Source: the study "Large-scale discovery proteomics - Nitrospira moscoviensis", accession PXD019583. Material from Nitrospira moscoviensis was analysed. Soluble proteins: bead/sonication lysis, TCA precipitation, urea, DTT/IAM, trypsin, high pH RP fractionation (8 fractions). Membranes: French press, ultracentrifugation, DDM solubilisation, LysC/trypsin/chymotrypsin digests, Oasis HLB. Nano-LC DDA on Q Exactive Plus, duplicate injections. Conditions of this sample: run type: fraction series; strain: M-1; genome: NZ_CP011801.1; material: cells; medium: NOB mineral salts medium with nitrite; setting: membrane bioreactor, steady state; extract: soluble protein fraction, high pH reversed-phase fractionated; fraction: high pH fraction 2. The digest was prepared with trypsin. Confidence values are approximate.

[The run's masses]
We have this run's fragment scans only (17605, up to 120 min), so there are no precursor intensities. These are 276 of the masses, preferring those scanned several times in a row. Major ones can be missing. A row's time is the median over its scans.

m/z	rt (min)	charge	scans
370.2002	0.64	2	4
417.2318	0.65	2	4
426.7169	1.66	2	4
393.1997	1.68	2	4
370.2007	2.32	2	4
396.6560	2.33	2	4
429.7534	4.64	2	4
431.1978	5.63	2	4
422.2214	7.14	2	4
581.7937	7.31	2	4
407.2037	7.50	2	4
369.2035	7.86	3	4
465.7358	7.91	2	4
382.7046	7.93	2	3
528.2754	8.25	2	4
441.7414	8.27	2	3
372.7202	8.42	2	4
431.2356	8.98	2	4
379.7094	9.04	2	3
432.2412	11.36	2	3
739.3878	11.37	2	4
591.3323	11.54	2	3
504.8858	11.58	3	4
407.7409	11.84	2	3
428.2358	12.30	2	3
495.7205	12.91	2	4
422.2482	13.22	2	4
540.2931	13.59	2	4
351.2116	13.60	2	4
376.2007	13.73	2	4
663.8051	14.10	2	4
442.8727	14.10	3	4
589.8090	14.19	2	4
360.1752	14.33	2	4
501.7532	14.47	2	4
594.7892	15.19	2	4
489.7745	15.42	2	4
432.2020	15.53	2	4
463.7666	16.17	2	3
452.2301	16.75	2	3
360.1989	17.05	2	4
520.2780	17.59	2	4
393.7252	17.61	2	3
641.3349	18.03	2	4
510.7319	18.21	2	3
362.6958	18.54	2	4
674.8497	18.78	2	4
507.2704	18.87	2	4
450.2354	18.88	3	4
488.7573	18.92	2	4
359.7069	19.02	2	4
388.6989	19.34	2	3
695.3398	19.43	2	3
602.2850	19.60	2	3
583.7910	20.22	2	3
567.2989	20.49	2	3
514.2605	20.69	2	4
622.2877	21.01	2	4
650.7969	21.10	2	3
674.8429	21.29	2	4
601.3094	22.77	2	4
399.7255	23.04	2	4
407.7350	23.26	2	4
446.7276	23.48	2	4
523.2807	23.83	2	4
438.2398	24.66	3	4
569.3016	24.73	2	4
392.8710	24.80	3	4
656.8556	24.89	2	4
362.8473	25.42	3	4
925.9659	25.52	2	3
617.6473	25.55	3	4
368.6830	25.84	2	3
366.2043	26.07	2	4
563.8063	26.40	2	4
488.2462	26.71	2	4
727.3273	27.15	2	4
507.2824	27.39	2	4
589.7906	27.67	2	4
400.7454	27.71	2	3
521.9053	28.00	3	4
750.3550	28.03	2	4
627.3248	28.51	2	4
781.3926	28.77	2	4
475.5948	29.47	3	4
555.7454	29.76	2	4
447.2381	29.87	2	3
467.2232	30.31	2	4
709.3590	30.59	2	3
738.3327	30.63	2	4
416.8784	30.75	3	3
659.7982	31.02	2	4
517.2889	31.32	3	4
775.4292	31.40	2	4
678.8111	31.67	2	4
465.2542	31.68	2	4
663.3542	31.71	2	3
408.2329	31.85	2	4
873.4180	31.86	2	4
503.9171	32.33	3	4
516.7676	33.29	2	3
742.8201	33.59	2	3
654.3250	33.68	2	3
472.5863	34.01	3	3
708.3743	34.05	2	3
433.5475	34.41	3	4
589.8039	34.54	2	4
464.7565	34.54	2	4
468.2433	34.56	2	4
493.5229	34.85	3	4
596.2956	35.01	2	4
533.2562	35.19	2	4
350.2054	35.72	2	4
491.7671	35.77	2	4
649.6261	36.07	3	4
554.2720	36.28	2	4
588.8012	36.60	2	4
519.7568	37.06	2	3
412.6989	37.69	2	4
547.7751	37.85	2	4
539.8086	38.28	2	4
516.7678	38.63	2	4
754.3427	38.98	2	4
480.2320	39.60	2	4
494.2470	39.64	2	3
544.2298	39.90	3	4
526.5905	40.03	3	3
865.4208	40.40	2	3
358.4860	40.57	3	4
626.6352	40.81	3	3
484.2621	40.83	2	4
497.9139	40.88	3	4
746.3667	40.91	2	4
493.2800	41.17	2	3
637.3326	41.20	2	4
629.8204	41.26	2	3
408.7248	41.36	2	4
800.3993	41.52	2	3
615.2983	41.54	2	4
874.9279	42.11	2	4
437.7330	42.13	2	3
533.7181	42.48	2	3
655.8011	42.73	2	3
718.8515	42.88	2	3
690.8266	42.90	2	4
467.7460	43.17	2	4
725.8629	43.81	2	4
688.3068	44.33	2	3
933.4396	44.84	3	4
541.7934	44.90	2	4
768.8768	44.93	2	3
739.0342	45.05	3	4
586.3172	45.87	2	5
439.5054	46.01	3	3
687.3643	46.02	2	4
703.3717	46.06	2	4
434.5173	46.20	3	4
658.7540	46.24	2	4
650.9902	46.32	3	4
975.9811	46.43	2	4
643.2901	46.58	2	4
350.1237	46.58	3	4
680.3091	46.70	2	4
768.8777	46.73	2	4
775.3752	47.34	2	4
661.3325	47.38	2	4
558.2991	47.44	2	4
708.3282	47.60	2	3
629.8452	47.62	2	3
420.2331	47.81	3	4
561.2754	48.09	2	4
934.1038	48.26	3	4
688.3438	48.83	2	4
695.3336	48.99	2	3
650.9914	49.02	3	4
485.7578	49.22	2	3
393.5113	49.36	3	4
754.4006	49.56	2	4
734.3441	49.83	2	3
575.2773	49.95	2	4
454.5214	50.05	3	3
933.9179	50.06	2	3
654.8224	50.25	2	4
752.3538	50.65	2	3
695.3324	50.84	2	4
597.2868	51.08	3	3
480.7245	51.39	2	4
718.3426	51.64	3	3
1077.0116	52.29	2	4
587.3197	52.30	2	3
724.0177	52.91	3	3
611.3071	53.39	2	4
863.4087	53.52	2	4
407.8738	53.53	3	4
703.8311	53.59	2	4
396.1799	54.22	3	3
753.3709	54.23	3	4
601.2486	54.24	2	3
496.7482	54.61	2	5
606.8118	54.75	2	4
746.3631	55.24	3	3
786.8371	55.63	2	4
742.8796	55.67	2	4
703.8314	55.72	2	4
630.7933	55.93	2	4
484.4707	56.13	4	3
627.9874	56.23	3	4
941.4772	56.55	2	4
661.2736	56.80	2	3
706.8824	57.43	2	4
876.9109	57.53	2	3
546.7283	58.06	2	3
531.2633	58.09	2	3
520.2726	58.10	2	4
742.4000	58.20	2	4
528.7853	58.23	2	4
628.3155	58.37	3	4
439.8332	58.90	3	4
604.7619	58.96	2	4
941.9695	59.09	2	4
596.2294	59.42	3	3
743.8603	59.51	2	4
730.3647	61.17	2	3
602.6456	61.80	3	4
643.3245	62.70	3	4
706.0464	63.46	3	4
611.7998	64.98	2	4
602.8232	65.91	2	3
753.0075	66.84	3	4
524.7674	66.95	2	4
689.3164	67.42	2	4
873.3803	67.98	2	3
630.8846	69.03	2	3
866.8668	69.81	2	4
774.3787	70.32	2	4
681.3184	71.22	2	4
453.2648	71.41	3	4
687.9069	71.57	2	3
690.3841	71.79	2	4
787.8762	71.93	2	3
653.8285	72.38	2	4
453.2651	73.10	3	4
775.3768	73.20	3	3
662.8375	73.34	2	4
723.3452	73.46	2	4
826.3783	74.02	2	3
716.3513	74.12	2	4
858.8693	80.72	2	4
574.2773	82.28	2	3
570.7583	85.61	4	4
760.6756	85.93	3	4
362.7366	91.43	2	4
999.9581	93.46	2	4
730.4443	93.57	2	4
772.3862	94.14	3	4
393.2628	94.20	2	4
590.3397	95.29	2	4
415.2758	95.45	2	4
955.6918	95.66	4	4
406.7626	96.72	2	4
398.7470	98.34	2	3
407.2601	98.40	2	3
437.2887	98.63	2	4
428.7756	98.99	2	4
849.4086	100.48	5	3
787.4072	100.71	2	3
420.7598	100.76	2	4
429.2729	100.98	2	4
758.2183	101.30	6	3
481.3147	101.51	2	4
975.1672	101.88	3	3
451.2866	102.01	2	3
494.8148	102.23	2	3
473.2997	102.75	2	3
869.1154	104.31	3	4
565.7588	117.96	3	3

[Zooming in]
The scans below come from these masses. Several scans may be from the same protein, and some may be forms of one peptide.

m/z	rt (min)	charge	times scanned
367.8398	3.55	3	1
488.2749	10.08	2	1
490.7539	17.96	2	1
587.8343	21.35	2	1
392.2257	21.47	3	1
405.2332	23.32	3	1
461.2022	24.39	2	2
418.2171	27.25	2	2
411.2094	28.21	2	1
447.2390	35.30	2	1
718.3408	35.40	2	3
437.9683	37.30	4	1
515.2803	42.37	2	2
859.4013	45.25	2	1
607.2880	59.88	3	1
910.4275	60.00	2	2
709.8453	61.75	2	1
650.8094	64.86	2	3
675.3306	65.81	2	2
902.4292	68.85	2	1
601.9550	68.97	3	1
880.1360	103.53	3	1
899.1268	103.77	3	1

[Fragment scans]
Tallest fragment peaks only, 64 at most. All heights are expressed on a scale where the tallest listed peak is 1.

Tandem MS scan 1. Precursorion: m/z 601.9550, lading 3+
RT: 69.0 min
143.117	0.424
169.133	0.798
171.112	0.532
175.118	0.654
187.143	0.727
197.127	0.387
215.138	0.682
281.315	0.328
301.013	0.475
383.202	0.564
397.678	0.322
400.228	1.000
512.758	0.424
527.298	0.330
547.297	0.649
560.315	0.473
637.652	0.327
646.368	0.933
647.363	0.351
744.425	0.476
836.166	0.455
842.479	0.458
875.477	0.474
What it could be:
1. GLASEEMDEPVVFPQR (strong)
Source protein: Fructose-1,6-bisphosphatase class 1 (fbp, A0A0K2GFZ5)
Peak labels: a2 (143.117) | internal-PV-CO (169.133) | b2 (171.112) | y1 (175.118) | internal-PV (197.127) | y3-NH3 (383.202) | y3 (400.228) | y4 (547.297) | y5 (646.368) | y7 (842.479)

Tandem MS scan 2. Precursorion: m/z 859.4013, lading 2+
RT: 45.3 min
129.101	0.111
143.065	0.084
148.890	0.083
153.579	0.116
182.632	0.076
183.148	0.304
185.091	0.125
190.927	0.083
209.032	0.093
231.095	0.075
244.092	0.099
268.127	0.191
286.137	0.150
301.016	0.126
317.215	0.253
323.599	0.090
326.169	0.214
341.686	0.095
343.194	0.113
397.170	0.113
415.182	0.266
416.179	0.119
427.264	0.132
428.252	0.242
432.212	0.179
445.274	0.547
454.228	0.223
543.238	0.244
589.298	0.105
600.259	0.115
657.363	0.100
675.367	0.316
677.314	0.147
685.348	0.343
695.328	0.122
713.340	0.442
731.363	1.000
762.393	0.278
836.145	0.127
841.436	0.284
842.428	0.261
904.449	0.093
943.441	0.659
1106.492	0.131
What it could be:
1. SAPIDQYPDPTASEAR (weak)
Source protein: Aminotransferase (NITMOv2_1610, A0A0K2GAZ4), if the peptide is right
Peak labels: internal-PID (326.169) | y8-NH3 2+ (415.182) | internal-PIDQ (454.228) | y7 (731.363) | y9 (943.441) | y10 (1106.492)

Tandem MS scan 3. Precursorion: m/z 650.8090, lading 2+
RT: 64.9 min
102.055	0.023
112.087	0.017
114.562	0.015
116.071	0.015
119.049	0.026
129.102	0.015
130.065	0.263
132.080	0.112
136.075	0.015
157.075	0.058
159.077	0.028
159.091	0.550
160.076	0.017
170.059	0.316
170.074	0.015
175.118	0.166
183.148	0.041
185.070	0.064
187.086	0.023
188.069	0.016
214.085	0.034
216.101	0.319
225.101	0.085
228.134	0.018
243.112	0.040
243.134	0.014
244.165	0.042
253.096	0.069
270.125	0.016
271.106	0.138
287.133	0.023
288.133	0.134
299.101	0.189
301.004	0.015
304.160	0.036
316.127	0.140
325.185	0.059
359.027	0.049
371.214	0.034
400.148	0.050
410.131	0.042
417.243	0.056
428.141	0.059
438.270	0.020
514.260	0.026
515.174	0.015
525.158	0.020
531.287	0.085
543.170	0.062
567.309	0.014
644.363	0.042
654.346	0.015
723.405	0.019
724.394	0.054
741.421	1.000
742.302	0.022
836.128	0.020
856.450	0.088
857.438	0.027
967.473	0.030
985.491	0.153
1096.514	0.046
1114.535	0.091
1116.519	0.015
What it could be:
1. WEEDPLNLER (very strong)
Source protein: CBM20 domain-containing protein (NITMOv2_3879, A0A0K2GH50)
Peak labels: imm E (102.055) | imm R-NH3 (112.087) | imm W (159.091) | y1 (175.118) | internal-LN (228.134) | internal-LE (243.134) | y2-NH3 (287.133) | a2 (288.133) | y2 (304.160) | b2 (316.127) | internal-PLN (325.185) | y6 2+ (371.214) | y3 (417.243) | internal-PLNL (438.270) | y4-NH3 (514.260) | y4 (531.287) | internal-PLNLE (567.309) | y5 (644.363) | y6-H2O (723.405) | y6-NH3 (724.394) | y6 (741.421) | y7 (856.450) | y8-H2O (967.473) | y8 (985.491) | y9-H2O (1096.514) | y9 (1114.535)

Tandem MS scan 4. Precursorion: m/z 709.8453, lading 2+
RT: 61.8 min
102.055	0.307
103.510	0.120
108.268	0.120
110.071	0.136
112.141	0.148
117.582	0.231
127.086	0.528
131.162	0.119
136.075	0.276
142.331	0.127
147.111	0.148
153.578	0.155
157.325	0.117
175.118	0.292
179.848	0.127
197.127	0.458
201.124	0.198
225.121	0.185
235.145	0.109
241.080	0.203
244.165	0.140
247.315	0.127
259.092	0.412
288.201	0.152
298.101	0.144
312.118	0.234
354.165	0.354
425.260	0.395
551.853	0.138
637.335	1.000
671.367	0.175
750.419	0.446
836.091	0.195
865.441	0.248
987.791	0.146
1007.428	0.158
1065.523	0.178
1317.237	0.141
What it could be:
1. [Gln->pyro-Glu]-QIEEADLPDHIR (very strong)
Source protein: Lon protease (lon, A0A0K2GCP9)
Peak labels: imm E (102.055) | imm H (110.071) | y1 (175.118) | a2 (197.127) | b2 (225.121) | internal-EE-H2O (241.080) | internal-EE (259.092) | y2 (288.201) | b3 (354.165) | y3 (425.260) | y5 (637.335) | y6 (750.419) | y7 (865.441) | y9 (1065.523)

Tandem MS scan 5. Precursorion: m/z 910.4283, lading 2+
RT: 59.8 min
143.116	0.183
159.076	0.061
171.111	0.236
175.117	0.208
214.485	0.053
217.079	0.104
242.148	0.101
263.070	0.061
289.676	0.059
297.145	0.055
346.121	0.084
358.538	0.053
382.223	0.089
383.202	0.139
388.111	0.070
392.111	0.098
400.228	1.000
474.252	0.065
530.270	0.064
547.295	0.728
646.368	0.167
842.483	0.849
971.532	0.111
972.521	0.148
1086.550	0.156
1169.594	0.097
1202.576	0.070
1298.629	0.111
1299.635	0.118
Against scan 1, the neutral mass is about 16.00 Da heavier. The peaks in common include that scan's b2, y1, y3, y4, y5 and y7.
What it could be:
1. GLASEEM[Oxidation]DEPVVFPQR (very strong)
Source protein: Fructose-1,6-bisphosphatase class 1 (fbp, A0A0K2GFZ5)
Peak labels: a2 (143.116) | internal-AS (159.076) | b2 (171.111) | y1 (175.117) | internal-SE (217.079) | b3 (242.148) | internal-M[Oxidation]D (263.070) | internal-SEE (346.121) | y3-NH3 (383.202) | internal-EM[Oxidation]D (392.111) | y3 (400.228) | y4-NH3 (530.270) | y4 (547.295) | y5 (646.368) | y7 (842.483) | y8 (971.532) | y9 (1086.550) | y10-CH4SO (1169.594) | y11-CH4SO (1298.629) | y11-CH4SO isotope (1299.635)

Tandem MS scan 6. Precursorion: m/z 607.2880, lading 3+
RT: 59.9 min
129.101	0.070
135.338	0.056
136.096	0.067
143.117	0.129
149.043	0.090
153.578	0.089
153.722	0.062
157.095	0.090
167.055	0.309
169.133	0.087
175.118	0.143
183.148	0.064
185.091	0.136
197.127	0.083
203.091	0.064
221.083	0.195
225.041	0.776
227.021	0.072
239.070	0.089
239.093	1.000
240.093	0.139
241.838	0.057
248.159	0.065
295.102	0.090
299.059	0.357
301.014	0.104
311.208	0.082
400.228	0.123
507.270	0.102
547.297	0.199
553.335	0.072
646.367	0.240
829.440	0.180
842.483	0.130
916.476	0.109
Same neutral mass as scan 5, in a different charge state and at about the same time. The peaks in common include scan 5's y1, y3, y4, y5 and y7.
What it could be:
1. GLASEEM[Oxidation]DEPVVFPQR (strong)
Source protein: Fructose-1,6-bisphosphatase class 1 (fbp, A0A0K2GFZ5)
Peak labels: a2 (143.117) | y1 (175.118) | y3 (400.228) | y4 (547.297) | y5 (646.367) | y7 (842.483)

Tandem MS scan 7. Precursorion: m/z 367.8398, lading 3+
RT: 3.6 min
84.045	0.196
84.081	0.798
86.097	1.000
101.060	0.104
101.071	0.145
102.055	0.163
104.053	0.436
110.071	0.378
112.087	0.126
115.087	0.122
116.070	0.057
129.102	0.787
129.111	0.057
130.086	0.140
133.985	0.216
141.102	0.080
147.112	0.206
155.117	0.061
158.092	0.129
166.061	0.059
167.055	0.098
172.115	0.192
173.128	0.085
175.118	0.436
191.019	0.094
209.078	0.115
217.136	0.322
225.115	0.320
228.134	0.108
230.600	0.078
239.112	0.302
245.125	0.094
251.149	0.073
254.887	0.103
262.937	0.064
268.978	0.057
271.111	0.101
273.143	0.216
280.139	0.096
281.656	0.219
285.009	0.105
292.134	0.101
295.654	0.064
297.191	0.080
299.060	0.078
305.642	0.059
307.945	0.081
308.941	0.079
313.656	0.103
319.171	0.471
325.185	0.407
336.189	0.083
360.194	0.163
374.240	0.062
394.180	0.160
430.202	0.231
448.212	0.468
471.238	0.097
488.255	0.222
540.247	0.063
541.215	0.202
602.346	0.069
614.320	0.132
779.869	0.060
What it could be:
1. AAHNM[Oxidation]IEGSR (very strong)
Source protein: Phosphate transport regulator (NITMOv2_0712, A0A0K2G864)
Peak labels: imm E-H2O (84.045) | imm L/I (86.097) | imm E (102.055) | imm M (104.053) | imm H (110.071) | imm R-NH3 (112.087) | a2 (115.087) | y1-NH3 (158.092) | y1 (175.118) | y2-NH3 (245.125) | b5 2+ (271.111) | b3 (280.139) | y3 (319.171) | b4 (394.180) | y4-H2O (430.202) | y4 (448.212) | b5 (541.215)

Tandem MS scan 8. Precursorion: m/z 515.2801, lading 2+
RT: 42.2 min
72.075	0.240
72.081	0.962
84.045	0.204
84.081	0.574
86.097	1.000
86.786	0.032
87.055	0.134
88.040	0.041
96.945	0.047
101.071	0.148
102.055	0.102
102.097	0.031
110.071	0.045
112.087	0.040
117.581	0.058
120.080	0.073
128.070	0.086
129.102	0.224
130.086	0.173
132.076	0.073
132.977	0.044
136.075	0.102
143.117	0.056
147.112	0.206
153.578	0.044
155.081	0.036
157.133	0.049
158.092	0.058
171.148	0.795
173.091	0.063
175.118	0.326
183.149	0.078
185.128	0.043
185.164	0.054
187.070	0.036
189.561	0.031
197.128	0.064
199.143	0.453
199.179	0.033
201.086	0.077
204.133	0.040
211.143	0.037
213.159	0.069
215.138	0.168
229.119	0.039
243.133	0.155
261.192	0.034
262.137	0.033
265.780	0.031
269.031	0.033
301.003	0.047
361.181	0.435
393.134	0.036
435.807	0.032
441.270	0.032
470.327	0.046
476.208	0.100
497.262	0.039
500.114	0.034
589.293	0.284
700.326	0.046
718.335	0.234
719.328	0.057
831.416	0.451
What it could be:
1. VVLELDGER (very strong)
Source protein: NADH-quinone oxidoreductase, subunits C and D (nuoCD, A0A0K2G8R0)
Peak labels: imm V (72.081) | imm E-H2O (84.045) | imm L/I (86.097) | imm D (88.040) | imm E (102.055) | imm R-NH3 (112.087) | y1-NH3 (158.092) | a2 (171.148) | y1 (175.118) | internal-VL-CO (185.164) | internal-GE (187.070) | b2 (199.143) | internal-VL (213.159) | internal-LE-CO (215.138) | internal-LD (229.119) | internal-LE (243.133) | y3 (361.181) | b4 (441.270) | y4 (476.208) | y5 (589.293) | y6-H2O (700.326) | y6 (718.335) | y7 (831.416)

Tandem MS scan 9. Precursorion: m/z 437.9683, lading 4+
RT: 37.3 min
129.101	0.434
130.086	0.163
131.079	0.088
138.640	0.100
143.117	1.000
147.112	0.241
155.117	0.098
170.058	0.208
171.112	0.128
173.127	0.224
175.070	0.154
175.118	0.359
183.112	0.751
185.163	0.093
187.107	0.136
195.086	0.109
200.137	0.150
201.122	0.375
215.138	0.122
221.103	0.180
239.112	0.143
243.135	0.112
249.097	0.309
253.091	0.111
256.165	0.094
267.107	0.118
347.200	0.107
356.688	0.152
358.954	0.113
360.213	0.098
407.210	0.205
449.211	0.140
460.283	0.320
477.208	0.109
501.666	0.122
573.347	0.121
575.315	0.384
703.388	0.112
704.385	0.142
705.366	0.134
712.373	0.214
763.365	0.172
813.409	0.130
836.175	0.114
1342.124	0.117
What it could be:
1. EVEHVGDGITHDIATR (strong)
Source protein: Phosphate transport regulator (NITMOv2_0712, A0A0K2G864)
Peak labels: y1 (175.118) | a2 (201.122) | y3 (347.200) | y6 2+ (356.688) | y7 2+ (407.210) | y4 (460.283) | b4-H2O (477.208) | y5 (575.315) | y6 (712.373) | y7 (813.409)

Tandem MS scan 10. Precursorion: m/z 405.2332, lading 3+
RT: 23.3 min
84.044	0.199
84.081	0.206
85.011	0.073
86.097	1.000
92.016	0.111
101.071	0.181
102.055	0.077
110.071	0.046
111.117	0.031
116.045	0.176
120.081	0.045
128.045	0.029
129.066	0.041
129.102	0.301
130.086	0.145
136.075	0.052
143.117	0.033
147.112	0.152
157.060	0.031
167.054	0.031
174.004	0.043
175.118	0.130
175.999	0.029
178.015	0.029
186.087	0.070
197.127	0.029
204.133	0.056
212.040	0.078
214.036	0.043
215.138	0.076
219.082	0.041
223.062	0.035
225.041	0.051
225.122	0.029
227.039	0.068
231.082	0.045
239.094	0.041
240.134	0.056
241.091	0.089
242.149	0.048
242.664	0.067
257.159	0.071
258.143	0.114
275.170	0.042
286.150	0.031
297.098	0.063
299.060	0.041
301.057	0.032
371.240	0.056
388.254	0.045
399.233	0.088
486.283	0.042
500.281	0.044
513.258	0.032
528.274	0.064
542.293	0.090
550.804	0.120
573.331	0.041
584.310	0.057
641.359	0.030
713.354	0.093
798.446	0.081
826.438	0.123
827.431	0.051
What it could be:
1. LERLEGQLQK (very strong)
Source protein: Uncharacterized protein (NITMOv2_2413, A0A0K2GD02)
Peak labels: imm E-H2O (84.044) | imm K-NH3 (84.081) | imm L/I (86.097) | imm Q (101.071) | imm E (102.055) | y1-H2O (129.102) | y1-NH3 (130.086) | y1 (147.112) | internal-GQ (186.087) | a2 (215.138) | b2-H2O (225.122) | internal-QL (242.149) | y2-H2O (257.159) | y2-NH3 (258.143) | y2 (275.170) | internal-ER (286.150) | a3 (371.240) | y3 (388.254) | b3 (399.233) | y8 2+ (486.283) | internal-ERLE (528.274) | y9-NH3 2+ (542.293) | y9 2+ (550.804) | y5 (573.331) | b5 (641.359) | a7 (798.446) | b7 (826.438)

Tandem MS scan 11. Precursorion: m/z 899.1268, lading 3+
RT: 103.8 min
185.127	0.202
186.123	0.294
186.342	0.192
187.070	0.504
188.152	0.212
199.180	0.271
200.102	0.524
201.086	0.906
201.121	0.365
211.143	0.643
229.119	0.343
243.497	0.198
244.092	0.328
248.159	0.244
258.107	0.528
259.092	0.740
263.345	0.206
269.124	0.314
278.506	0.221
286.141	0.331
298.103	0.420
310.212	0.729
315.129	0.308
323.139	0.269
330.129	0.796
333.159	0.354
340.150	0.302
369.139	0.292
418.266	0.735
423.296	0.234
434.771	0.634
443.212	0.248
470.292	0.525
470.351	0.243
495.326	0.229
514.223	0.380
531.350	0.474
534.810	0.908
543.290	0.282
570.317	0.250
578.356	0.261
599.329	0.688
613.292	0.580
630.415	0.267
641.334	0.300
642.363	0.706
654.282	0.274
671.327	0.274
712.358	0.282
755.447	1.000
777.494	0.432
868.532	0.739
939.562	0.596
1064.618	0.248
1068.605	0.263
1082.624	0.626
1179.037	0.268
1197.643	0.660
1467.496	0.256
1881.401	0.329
What it could be:
1. GGEAQAVVSPGNTGASMVASFFVLGLTK (strong)
Source protein: Phosphate acyltransferase (plsX, A0A0K2G901)
Peak labels: y4-NH3 2+ (201.121) | b3 (244.092) | y2 (248.159) | internal-GEA (258.107) | internal-PGN (269.124) | b4 (315.129) | y4 (418.266) | b6 (514.223) | y5 (531.350) | b7 (613.292) | y6 (630.415) | b8 (712.358) | y7 (777.494) | y10-H2O (1064.618) | y10 (1082.624)

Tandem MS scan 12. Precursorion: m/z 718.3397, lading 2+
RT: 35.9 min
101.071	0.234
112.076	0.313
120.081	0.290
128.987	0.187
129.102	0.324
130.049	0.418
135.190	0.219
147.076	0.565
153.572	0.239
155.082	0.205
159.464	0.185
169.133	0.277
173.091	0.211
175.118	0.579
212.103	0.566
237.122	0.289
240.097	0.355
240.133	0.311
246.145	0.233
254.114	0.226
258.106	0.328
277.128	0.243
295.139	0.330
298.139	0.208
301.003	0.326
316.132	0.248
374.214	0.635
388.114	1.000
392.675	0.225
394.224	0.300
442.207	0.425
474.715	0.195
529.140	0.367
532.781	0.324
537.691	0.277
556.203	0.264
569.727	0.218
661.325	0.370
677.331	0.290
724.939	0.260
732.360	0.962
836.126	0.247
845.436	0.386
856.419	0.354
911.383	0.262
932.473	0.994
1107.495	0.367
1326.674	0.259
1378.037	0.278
What it could be:
1. QEM[Oxidation]VSIATADAAGR (very strong)
Source protein: Pyridoxamine 5'-phosphate oxidase N-terminal domain-containing protein (NITMOv2_1496, A0A0K2GBG9)
Peak labels: a1 (101.071) | y1 (175.118) | b2-H2O (240.097) | b2 (258.106) | y4 (374.214) | b3-NH3 (388.114) | y7 (661.325) | y8 (732.360) | y9 (845.436) | y10 (932.473)

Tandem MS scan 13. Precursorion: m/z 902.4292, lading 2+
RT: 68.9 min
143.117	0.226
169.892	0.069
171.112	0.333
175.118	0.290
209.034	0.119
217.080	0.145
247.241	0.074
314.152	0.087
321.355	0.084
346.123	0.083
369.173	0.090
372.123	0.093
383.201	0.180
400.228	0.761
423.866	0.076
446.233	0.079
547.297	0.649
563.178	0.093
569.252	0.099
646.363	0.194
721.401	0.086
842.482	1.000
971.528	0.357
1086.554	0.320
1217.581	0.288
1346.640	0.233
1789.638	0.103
Same neutral mass as scan 1, at another charge and at about the same time. Shared peaks include that scan's b2, y1, y3, y4, y5 and y7.
What it could be:
1. GLASEEMDEPVVFPQR (very strong)
Source protein: Fructose-1,6-bisphosphatase class 1 (fbp, A0A0K2GFZ5)
Peak labels: a2 (143.117) | b2 (171.112) | y1 (175.118) | internal-SE (217.080) | internal-SEE (346.123) | y3-NH3 (383.201) | y3 (400.228) | y4 (547.297) | b6-H2O (569.252) | y5 (646.363) | y7 (842.482) | y8 (971.528) | y9 (1086.554) | y10 (1217.581) | y11 (1346.640)

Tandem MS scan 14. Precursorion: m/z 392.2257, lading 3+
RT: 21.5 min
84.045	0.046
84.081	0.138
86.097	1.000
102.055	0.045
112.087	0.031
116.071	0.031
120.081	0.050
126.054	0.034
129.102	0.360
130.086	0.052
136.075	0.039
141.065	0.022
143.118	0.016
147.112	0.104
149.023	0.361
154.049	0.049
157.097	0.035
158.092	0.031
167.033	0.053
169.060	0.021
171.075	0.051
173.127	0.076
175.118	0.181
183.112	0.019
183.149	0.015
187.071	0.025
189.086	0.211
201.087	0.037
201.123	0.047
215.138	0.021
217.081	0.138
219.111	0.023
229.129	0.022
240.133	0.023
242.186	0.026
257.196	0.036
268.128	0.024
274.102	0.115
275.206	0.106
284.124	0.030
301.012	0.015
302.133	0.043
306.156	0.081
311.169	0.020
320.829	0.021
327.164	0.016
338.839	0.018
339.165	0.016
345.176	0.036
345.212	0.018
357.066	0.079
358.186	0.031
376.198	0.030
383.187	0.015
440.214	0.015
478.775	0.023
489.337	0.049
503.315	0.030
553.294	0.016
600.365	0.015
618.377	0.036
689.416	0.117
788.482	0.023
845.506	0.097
What it could be:
1. ISEGVAETIKK (very strong)
Source protein: Phosphate acyltransferase (plsX, A0A0K2G901)
Peak labels: imm E-H2O (84.045) | imm K-NH3 (84.081) | imm L/I (86.097) | imm E (102.055) | y1-H2O (129.102) | y1-NH3 (130.086) | y1 (147.112) | a2 (173.127) | b2-H2O (183.112) | b2 (201.123) | y2-H2O (257.196) | internal-SEG (274.102) | y2 (275.206) | internal-AET-H2O (284.124) | internal-AET (302.133) | y6 2+ (345.212) | y9-H2O 2+ (478.775) | y4 (489.337) | y5-H2O (600.365) | y5 (618.377) | y6 (689.416) | y7 (788.482) | y8 (845.506)

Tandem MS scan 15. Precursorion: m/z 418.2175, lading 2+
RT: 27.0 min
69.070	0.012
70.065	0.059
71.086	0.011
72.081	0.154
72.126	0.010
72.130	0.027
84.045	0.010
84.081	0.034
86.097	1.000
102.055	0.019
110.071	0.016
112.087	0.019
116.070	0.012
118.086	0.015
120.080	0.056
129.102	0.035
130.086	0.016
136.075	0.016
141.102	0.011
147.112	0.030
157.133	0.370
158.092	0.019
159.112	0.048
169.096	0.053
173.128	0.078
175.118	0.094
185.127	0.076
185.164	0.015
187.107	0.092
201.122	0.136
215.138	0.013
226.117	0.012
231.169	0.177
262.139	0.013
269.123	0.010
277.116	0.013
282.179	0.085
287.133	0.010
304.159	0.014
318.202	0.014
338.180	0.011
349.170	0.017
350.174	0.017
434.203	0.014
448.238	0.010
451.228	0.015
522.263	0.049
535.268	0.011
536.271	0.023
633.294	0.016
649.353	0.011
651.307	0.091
What it could be:
1. AIEAFER (very strong)
Source protein: Peptidase M48 domain-containing protein (NITMOv2_1069, A0A0K2G986)
Peak labels: imm E-H2O (84.045) | imm L/I (86.097) | imm E (102.055) | imm R-NH3 (112.087) | imm F (120.080) | a2 (157.133) | y1-NH3 (158.092) | y1 (175.118) | b2 (185.127) | internal-FE (277.116) | y2-NH3 (287.133) | y2 (304.159) | y3-NH3 (434.203) | y3 (451.228) | y4 (522.263) | y5-H2O (633.294) | y5 (651.307)

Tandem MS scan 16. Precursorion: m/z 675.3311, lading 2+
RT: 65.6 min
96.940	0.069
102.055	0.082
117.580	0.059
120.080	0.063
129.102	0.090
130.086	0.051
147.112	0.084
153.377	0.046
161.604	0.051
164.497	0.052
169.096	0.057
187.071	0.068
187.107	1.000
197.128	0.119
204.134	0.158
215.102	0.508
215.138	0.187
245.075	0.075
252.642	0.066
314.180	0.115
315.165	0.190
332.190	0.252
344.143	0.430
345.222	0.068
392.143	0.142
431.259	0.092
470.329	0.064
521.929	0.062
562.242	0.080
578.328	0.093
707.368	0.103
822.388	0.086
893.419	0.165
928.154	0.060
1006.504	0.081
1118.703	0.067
What it could be:
1. DVEIADEFVQGK (very strong)
Source protein: Fructose-1,6-bisphosphatase class 1 (fbp, A0A0K2GFZ5)
Peak labels: imm E (102.055) | imm F (120.080) | y1-H2O (129.102) | y1-NH3 (130.086) | y1 (147.112) | internal-AD (187.071) | a2 (187.107) | y2 (204.134) | b2 (215.102) | internal-DE (245.075) | y3-H2O (314.180) | y3-NH3 (315.165) | y3 (332.190) | b3 (344.143) | internal-DEF (392.143) | y4 (431.259) | y5 (578.328) | y6 (707.368) | y7 (822.388) | y8 (893.419) | y9 (1006.504)

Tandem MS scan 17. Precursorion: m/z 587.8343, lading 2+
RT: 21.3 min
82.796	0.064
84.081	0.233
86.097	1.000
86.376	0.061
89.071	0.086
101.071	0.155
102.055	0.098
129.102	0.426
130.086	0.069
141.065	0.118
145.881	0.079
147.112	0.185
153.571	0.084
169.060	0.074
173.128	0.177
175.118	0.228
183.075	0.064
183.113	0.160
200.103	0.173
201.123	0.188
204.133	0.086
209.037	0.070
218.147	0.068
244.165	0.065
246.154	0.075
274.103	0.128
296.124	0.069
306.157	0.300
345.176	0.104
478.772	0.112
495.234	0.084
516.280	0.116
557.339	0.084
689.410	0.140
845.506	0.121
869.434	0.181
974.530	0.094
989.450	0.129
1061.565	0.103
Same neutral mass as scan 14, at another charge and at about the same time. Recurring here: that scan's b2, y1, y6 and y8.
What it could be:
1. ISEGVAETIKK (very strong)
Source protein: Phosphate acyltransferase (plsX, A0A0K2G901)
Peak labels: imm K-NH3 (84.081) | imm L/I (86.097) | imm E (102.055) | y1-H2O (129.102) | y1-NH3 (130.086) | y1 (147.112) | a2 (173.128) | b2-H2O (183.113) | b2 (201.123) | internal-SEG (274.103) | y9-H2O 2+ (478.772) | y6 (689.410) | y8 (845.506)

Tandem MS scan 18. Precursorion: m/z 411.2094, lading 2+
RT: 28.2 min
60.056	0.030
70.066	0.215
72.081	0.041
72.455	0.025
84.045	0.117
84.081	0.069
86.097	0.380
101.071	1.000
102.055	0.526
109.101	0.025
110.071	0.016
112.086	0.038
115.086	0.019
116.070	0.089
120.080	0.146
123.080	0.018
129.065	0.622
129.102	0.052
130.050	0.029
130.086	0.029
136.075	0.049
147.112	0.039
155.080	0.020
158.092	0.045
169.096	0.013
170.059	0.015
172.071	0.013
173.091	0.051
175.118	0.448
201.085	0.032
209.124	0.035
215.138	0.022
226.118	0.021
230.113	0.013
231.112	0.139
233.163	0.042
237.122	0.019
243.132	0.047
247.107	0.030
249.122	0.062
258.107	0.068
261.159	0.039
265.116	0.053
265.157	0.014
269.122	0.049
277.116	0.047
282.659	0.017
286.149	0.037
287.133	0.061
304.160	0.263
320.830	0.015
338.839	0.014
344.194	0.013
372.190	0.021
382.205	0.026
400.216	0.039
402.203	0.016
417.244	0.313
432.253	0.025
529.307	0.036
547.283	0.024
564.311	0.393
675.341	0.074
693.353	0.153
What it could be:
1. GAEFLER (very strong)
Source protein: NADH-quinone oxidoreductase, subunits C and D (nuoCD, A0A0K2G8R0)
Peak labels: imm E-H2O (84.045) | imm L/I (86.097) | a2 (101.071) | imm E (102.055) | imm R-NH3 (112.086) | imm F (120.080) | b2 (129.065) | y1-NH3 (158.092) | internal-AE-CO (173.091) | y1 (175.118) | internal-AE (201.085) | internal-LE-CO (215.138) | a3 (230.113) | internal-FL-CO (233.163) | internal-LE (243.132) | internal-EF-CO (249.122) | b3 (258.107) | internal-FL (261.159) | internal-EF (277.116) | y4 2+ (282.659) | y2-H2O (286.149) | y2-NH3 (287.133) | y2 (304.160) | y3-NH3 (400.216) | precursor-H2O 2+ (402.203) | y3 (417.244) | y4-NH3 (547.283) | y4 (564.311) | y5-H2O (675.341) | y5 (693.353)

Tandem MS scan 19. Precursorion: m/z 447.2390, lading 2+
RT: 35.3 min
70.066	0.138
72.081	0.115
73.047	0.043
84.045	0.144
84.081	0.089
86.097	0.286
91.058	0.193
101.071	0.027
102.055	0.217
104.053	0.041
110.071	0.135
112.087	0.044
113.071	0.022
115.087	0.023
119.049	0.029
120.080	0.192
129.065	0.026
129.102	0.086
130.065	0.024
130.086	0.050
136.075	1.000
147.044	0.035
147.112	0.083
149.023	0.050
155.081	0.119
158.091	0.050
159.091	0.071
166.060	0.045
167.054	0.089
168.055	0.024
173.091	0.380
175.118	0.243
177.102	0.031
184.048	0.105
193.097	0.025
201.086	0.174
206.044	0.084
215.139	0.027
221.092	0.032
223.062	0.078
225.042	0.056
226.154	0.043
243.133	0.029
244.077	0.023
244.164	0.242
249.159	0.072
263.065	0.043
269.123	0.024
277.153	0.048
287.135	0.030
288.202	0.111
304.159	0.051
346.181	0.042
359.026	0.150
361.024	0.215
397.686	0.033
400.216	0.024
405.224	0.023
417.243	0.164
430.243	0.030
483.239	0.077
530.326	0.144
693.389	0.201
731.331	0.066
What it could be:
1. AEYLLER (very strong)
Source protein: histidine kinase (NITMOv2_3991, A0A0K2GHE1)
Peak labels: imm E-H2O (84.045) | imm L/I (86.097) | imm E (102.055) | imm R-NH3 (112.087) | imm Y (136.075) | y1-NH3 (158.091) | a2 (173.091) | y1 (175.118) | b2 (201.086) | internal-LE-CO (215.139) | internal-LE (243.133) | internal-YL-CO (249.159) | internal-YL (277.153) | y2-NH3 (287.135) | y2 (304.159) | y3-NH3 (400.216) | y3 (417.243) | y4 (530.326) | y5 (693.389)

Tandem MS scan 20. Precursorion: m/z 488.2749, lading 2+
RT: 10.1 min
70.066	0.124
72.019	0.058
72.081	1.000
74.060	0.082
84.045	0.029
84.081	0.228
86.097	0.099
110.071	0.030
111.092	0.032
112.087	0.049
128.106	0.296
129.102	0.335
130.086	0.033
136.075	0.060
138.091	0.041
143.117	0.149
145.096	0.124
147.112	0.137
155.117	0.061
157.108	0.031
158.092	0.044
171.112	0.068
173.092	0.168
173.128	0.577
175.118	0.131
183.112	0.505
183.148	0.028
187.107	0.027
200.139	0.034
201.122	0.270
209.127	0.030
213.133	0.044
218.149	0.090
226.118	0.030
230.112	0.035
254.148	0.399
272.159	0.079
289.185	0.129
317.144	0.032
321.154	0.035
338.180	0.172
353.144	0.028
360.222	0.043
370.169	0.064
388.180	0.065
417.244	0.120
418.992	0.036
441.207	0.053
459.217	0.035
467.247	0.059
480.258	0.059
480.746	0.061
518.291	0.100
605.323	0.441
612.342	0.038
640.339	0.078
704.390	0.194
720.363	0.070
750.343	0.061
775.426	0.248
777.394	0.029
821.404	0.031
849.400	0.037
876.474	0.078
What it could be:
1. VTAVSTGAAAK (very strong)
Source protein: Peptidase M48 domain-containing protein (NITMOv2_1069, A0A0K2G986)
Peak labels: imm V (72.081) | imm T (74.060) | imm K-NH3 (84.081) | y1-H2O (129.102) | y1-NH3 (130.086) | internal-AV-CO (143.117) | internal-TA-CO (145.096) | y1 (147.112) | internal-AV (171.112) | internal-TA (173.092) | a2 (173.128) | b2-H2O (183.112) | internal-VS (187.107) | y2-H2O (200.139) | b2 (201.122) | y5 2+ (209.127) | y2 (218.149) | internal-TGA (230.112) | b3-H2O (254.148) | b3 (272.159) | y3 (289.185) | internal-STGA (317.144) | y4 (360.222) | y5 (417.244) | y6 (518.291) | y7 (605.323) | y8 (704.390) | y9 (775.426) | y10 (876.474)

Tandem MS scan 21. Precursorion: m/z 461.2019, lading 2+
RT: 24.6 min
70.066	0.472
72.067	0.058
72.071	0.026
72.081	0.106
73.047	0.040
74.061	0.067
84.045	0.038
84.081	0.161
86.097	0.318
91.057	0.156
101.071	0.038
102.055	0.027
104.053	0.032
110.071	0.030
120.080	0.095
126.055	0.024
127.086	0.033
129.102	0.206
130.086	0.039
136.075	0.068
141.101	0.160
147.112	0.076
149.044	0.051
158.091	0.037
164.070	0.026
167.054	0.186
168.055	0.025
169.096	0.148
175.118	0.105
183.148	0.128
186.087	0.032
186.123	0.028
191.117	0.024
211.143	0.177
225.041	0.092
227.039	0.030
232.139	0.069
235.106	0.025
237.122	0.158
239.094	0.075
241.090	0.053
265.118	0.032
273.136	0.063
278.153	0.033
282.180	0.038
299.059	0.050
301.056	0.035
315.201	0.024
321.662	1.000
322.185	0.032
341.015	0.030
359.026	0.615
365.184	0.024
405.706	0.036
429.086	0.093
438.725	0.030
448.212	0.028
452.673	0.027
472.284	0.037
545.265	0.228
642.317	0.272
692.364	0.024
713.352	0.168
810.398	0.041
What it could be:
1. TYEYSMK (strong)
Source protein: Peptidase M48 domain-containing protein (NITMOv2_1069, A0A0K2G986)
Peak labels: a1 (74.061) | imm E-H2O (84.045) | imm K-NH3 (84.081) | imm E (102.055) | imm M (104.053) | y1-H2O (129.102) | y1-NH3 (130.086) | imm Y (136.075) | y1 (147.112) | a2 (237.122) | b2 (265.118) | y2 (278.153) | y3 (365.184)

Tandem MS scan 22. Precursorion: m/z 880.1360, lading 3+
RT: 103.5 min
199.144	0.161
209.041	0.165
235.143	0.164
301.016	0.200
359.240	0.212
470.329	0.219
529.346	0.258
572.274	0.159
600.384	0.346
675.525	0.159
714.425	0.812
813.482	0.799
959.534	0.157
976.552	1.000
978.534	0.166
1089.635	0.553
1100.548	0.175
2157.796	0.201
What it could be:
1. VVNDGSINAFTFGGGLLYVNAGLIAR (strong)
Source protein: Peptidase M48 domain-containing protein (NITMOv2_1069, A0A0K2G986)
Peak labels: b2 (199.144) | y3 (359.240) | y5 (529.346) | b6 (572.274) | y6 (600.384) | y7 (714.425) | y8 (813.482) | y9-NH3 (959.534) | y9 (976.552) | y10 (1089.635) | b11-H2O (1100.548)

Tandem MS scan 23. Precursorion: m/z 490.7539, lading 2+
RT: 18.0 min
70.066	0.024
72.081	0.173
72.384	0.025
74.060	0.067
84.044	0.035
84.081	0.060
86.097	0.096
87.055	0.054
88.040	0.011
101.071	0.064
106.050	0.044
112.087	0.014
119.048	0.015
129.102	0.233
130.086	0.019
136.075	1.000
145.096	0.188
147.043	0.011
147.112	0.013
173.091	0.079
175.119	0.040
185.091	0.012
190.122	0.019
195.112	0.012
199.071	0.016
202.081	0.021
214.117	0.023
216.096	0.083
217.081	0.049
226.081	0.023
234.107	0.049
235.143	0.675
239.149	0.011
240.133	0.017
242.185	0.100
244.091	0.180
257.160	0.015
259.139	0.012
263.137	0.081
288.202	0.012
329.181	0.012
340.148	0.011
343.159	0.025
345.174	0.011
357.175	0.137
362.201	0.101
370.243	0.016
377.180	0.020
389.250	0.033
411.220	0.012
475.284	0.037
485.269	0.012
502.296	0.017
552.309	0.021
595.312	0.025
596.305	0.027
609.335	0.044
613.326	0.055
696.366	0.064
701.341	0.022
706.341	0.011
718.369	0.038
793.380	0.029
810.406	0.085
What it could be:
1. YVNELKQS (very strong)
Source protein: Peptidase M48 domain-containing protein (NITMOv2_1069, A0A0K2G986)
Peak labels: imm V (72.081) | imm E-H2O (84.044) | imm K-NH3 (84.081) | imm L/I (86.097) | imm N (87.055) | y1-H2O (88.040) | imm Q (101.071) | y1 (106.050) | imm Y (136.075) | internal-VN (214.117) | y2-H2O (216.096) | y2-NH3 (217.081) | internal-NE-H2O (226.081) | y2 (234.107) | a2 (235.143) | internal-LK (242.185) | internal-NE (244.091) | internal-KQ (257.160) | b2 (263.137) | internal-VNE (343.159) | y3-NH3 (345.174) | internal-NEL (357.175) | y3 (362.201) | internal-LKQ (370.243) | b3 (377.180) | y4 (475.284) | internal-NELK (485.269) | y6-NH3 (701.341) | y6 (718.369)
Likely co-fragmented peptide: TANSGYLTR, 2+, precursor 491.75. Ions: b2 (173.091) | y1 (175.119) | y3 (389.250) | y4 (552.309) | y5 (609.335) | y6 (696.366) | y7 (810.406)

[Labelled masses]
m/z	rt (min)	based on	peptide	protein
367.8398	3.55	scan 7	AAHNM[Oxidation]IEGSR	Phosphate transport regulator (A0A0K2G864)
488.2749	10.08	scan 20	VTAVSTGAAAK	Peptidase M48 domain-containing protein (A0A0K2G986)
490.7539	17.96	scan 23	YVNELKQS	Peptidase M48 domain-containing protein (A0A0K2G986)
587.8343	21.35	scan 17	ISEGVAETIKK	plsX
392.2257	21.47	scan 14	ISEGVAETIKK	plsX
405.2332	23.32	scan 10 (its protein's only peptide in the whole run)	LERLEGQLQK	Uncharacterized protein (A0A0K2GD02) (rests on one peptide)
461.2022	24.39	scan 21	TYEYSMK	Peptidase M48 domain-containing protein (A0A0K2G986)
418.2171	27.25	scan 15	AIEAFER	Peptidase M48 domain-containing protein (A0A0K2G986)
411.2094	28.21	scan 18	GAEFLER	nuoCD
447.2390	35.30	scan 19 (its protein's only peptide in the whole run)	AEYLLER	histidine kinase (A0A0K2GHE1) (rests on one peptide)
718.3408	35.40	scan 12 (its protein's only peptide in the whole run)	QEM[Oxidation]VSIATADAAGR	Pyridoxamine 5'-phosphate oxidase N-terminal domain-containing protein (A0A0K2GBG9) (rests on one peptide)
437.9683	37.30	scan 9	EVEHVGDGITHDIATR	Phosphate transport regulator (A0A0K2G864)
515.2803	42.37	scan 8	VVLELDGER	nuoCD
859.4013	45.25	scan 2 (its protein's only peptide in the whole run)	SAPIDQYPDPTASEAR (uncertain)	Aminotransferase (A0A0K2GAZ4), if the peptide is right (rests on one peptide)
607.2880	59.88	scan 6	GLASEEM[Oxidation]DEPVVFPQR	fbp
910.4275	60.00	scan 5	GLASEEM[Oxidation]DEPVVFPQR	fbp
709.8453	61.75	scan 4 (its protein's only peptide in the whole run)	[Gln->pyro-Glu]-QIEEADLPDHIR	lon (rests on one peptide)
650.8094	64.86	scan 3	WEEDPLNLER	CBM20 domain-containing protein (A0A0K2GH50)
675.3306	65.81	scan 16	DVEIADEFVQGK	fbp
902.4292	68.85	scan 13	GLASEEMDEPVVFPQR	fbp
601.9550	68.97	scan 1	GLASEEMDEPVVFPQR	fbp
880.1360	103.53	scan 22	VVNDGSINAFTFGGGLLYVNAGLIAR	Peptidase M48 domain-containing protein (A0A0K2G986)
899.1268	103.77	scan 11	GGEAQAVVSPGNTGASMVASFFVLGLTK	plsX

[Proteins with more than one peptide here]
- Scans 1, 5, 6, 13 and 16: 2 peptides of Fructose-1,6-bisphosphatase class 1 (fbp, A0A0K2GFZ5). These scans cover residues 81-96 and 313-324 of its 325 residues.
- Scans 7 and 9: 2 peptides of Phosphate transport regulator (NITMOv2_0712, A0A0K2G864). These scans cover residues 18-27 and 48-63 of its 205 residues.
- Scans 8 and 18: 2 peptides of NADH-quinone oxidoreductase, subunits C and D (nuoCD, A0A0K2G8R0). These scans cover residues 107-113 and 217-225 of its 583 residues.
- Scans 11, 14 and 17: 2 peptides of Phosphate acyltransferase (plsX, A0A0K2G901). These scans cover residues 91-118 and 234-244 of its 339 residues.
- Scans 15, 20, 21, 22 and 23: 5 peptides of Peptidase M48 domain-containing protein (NITMOv2_1069, A0A0K2G986). These scans cover residues 110-135, 177-187, 198-204, 390-396 and 413-420 of its 420 residues.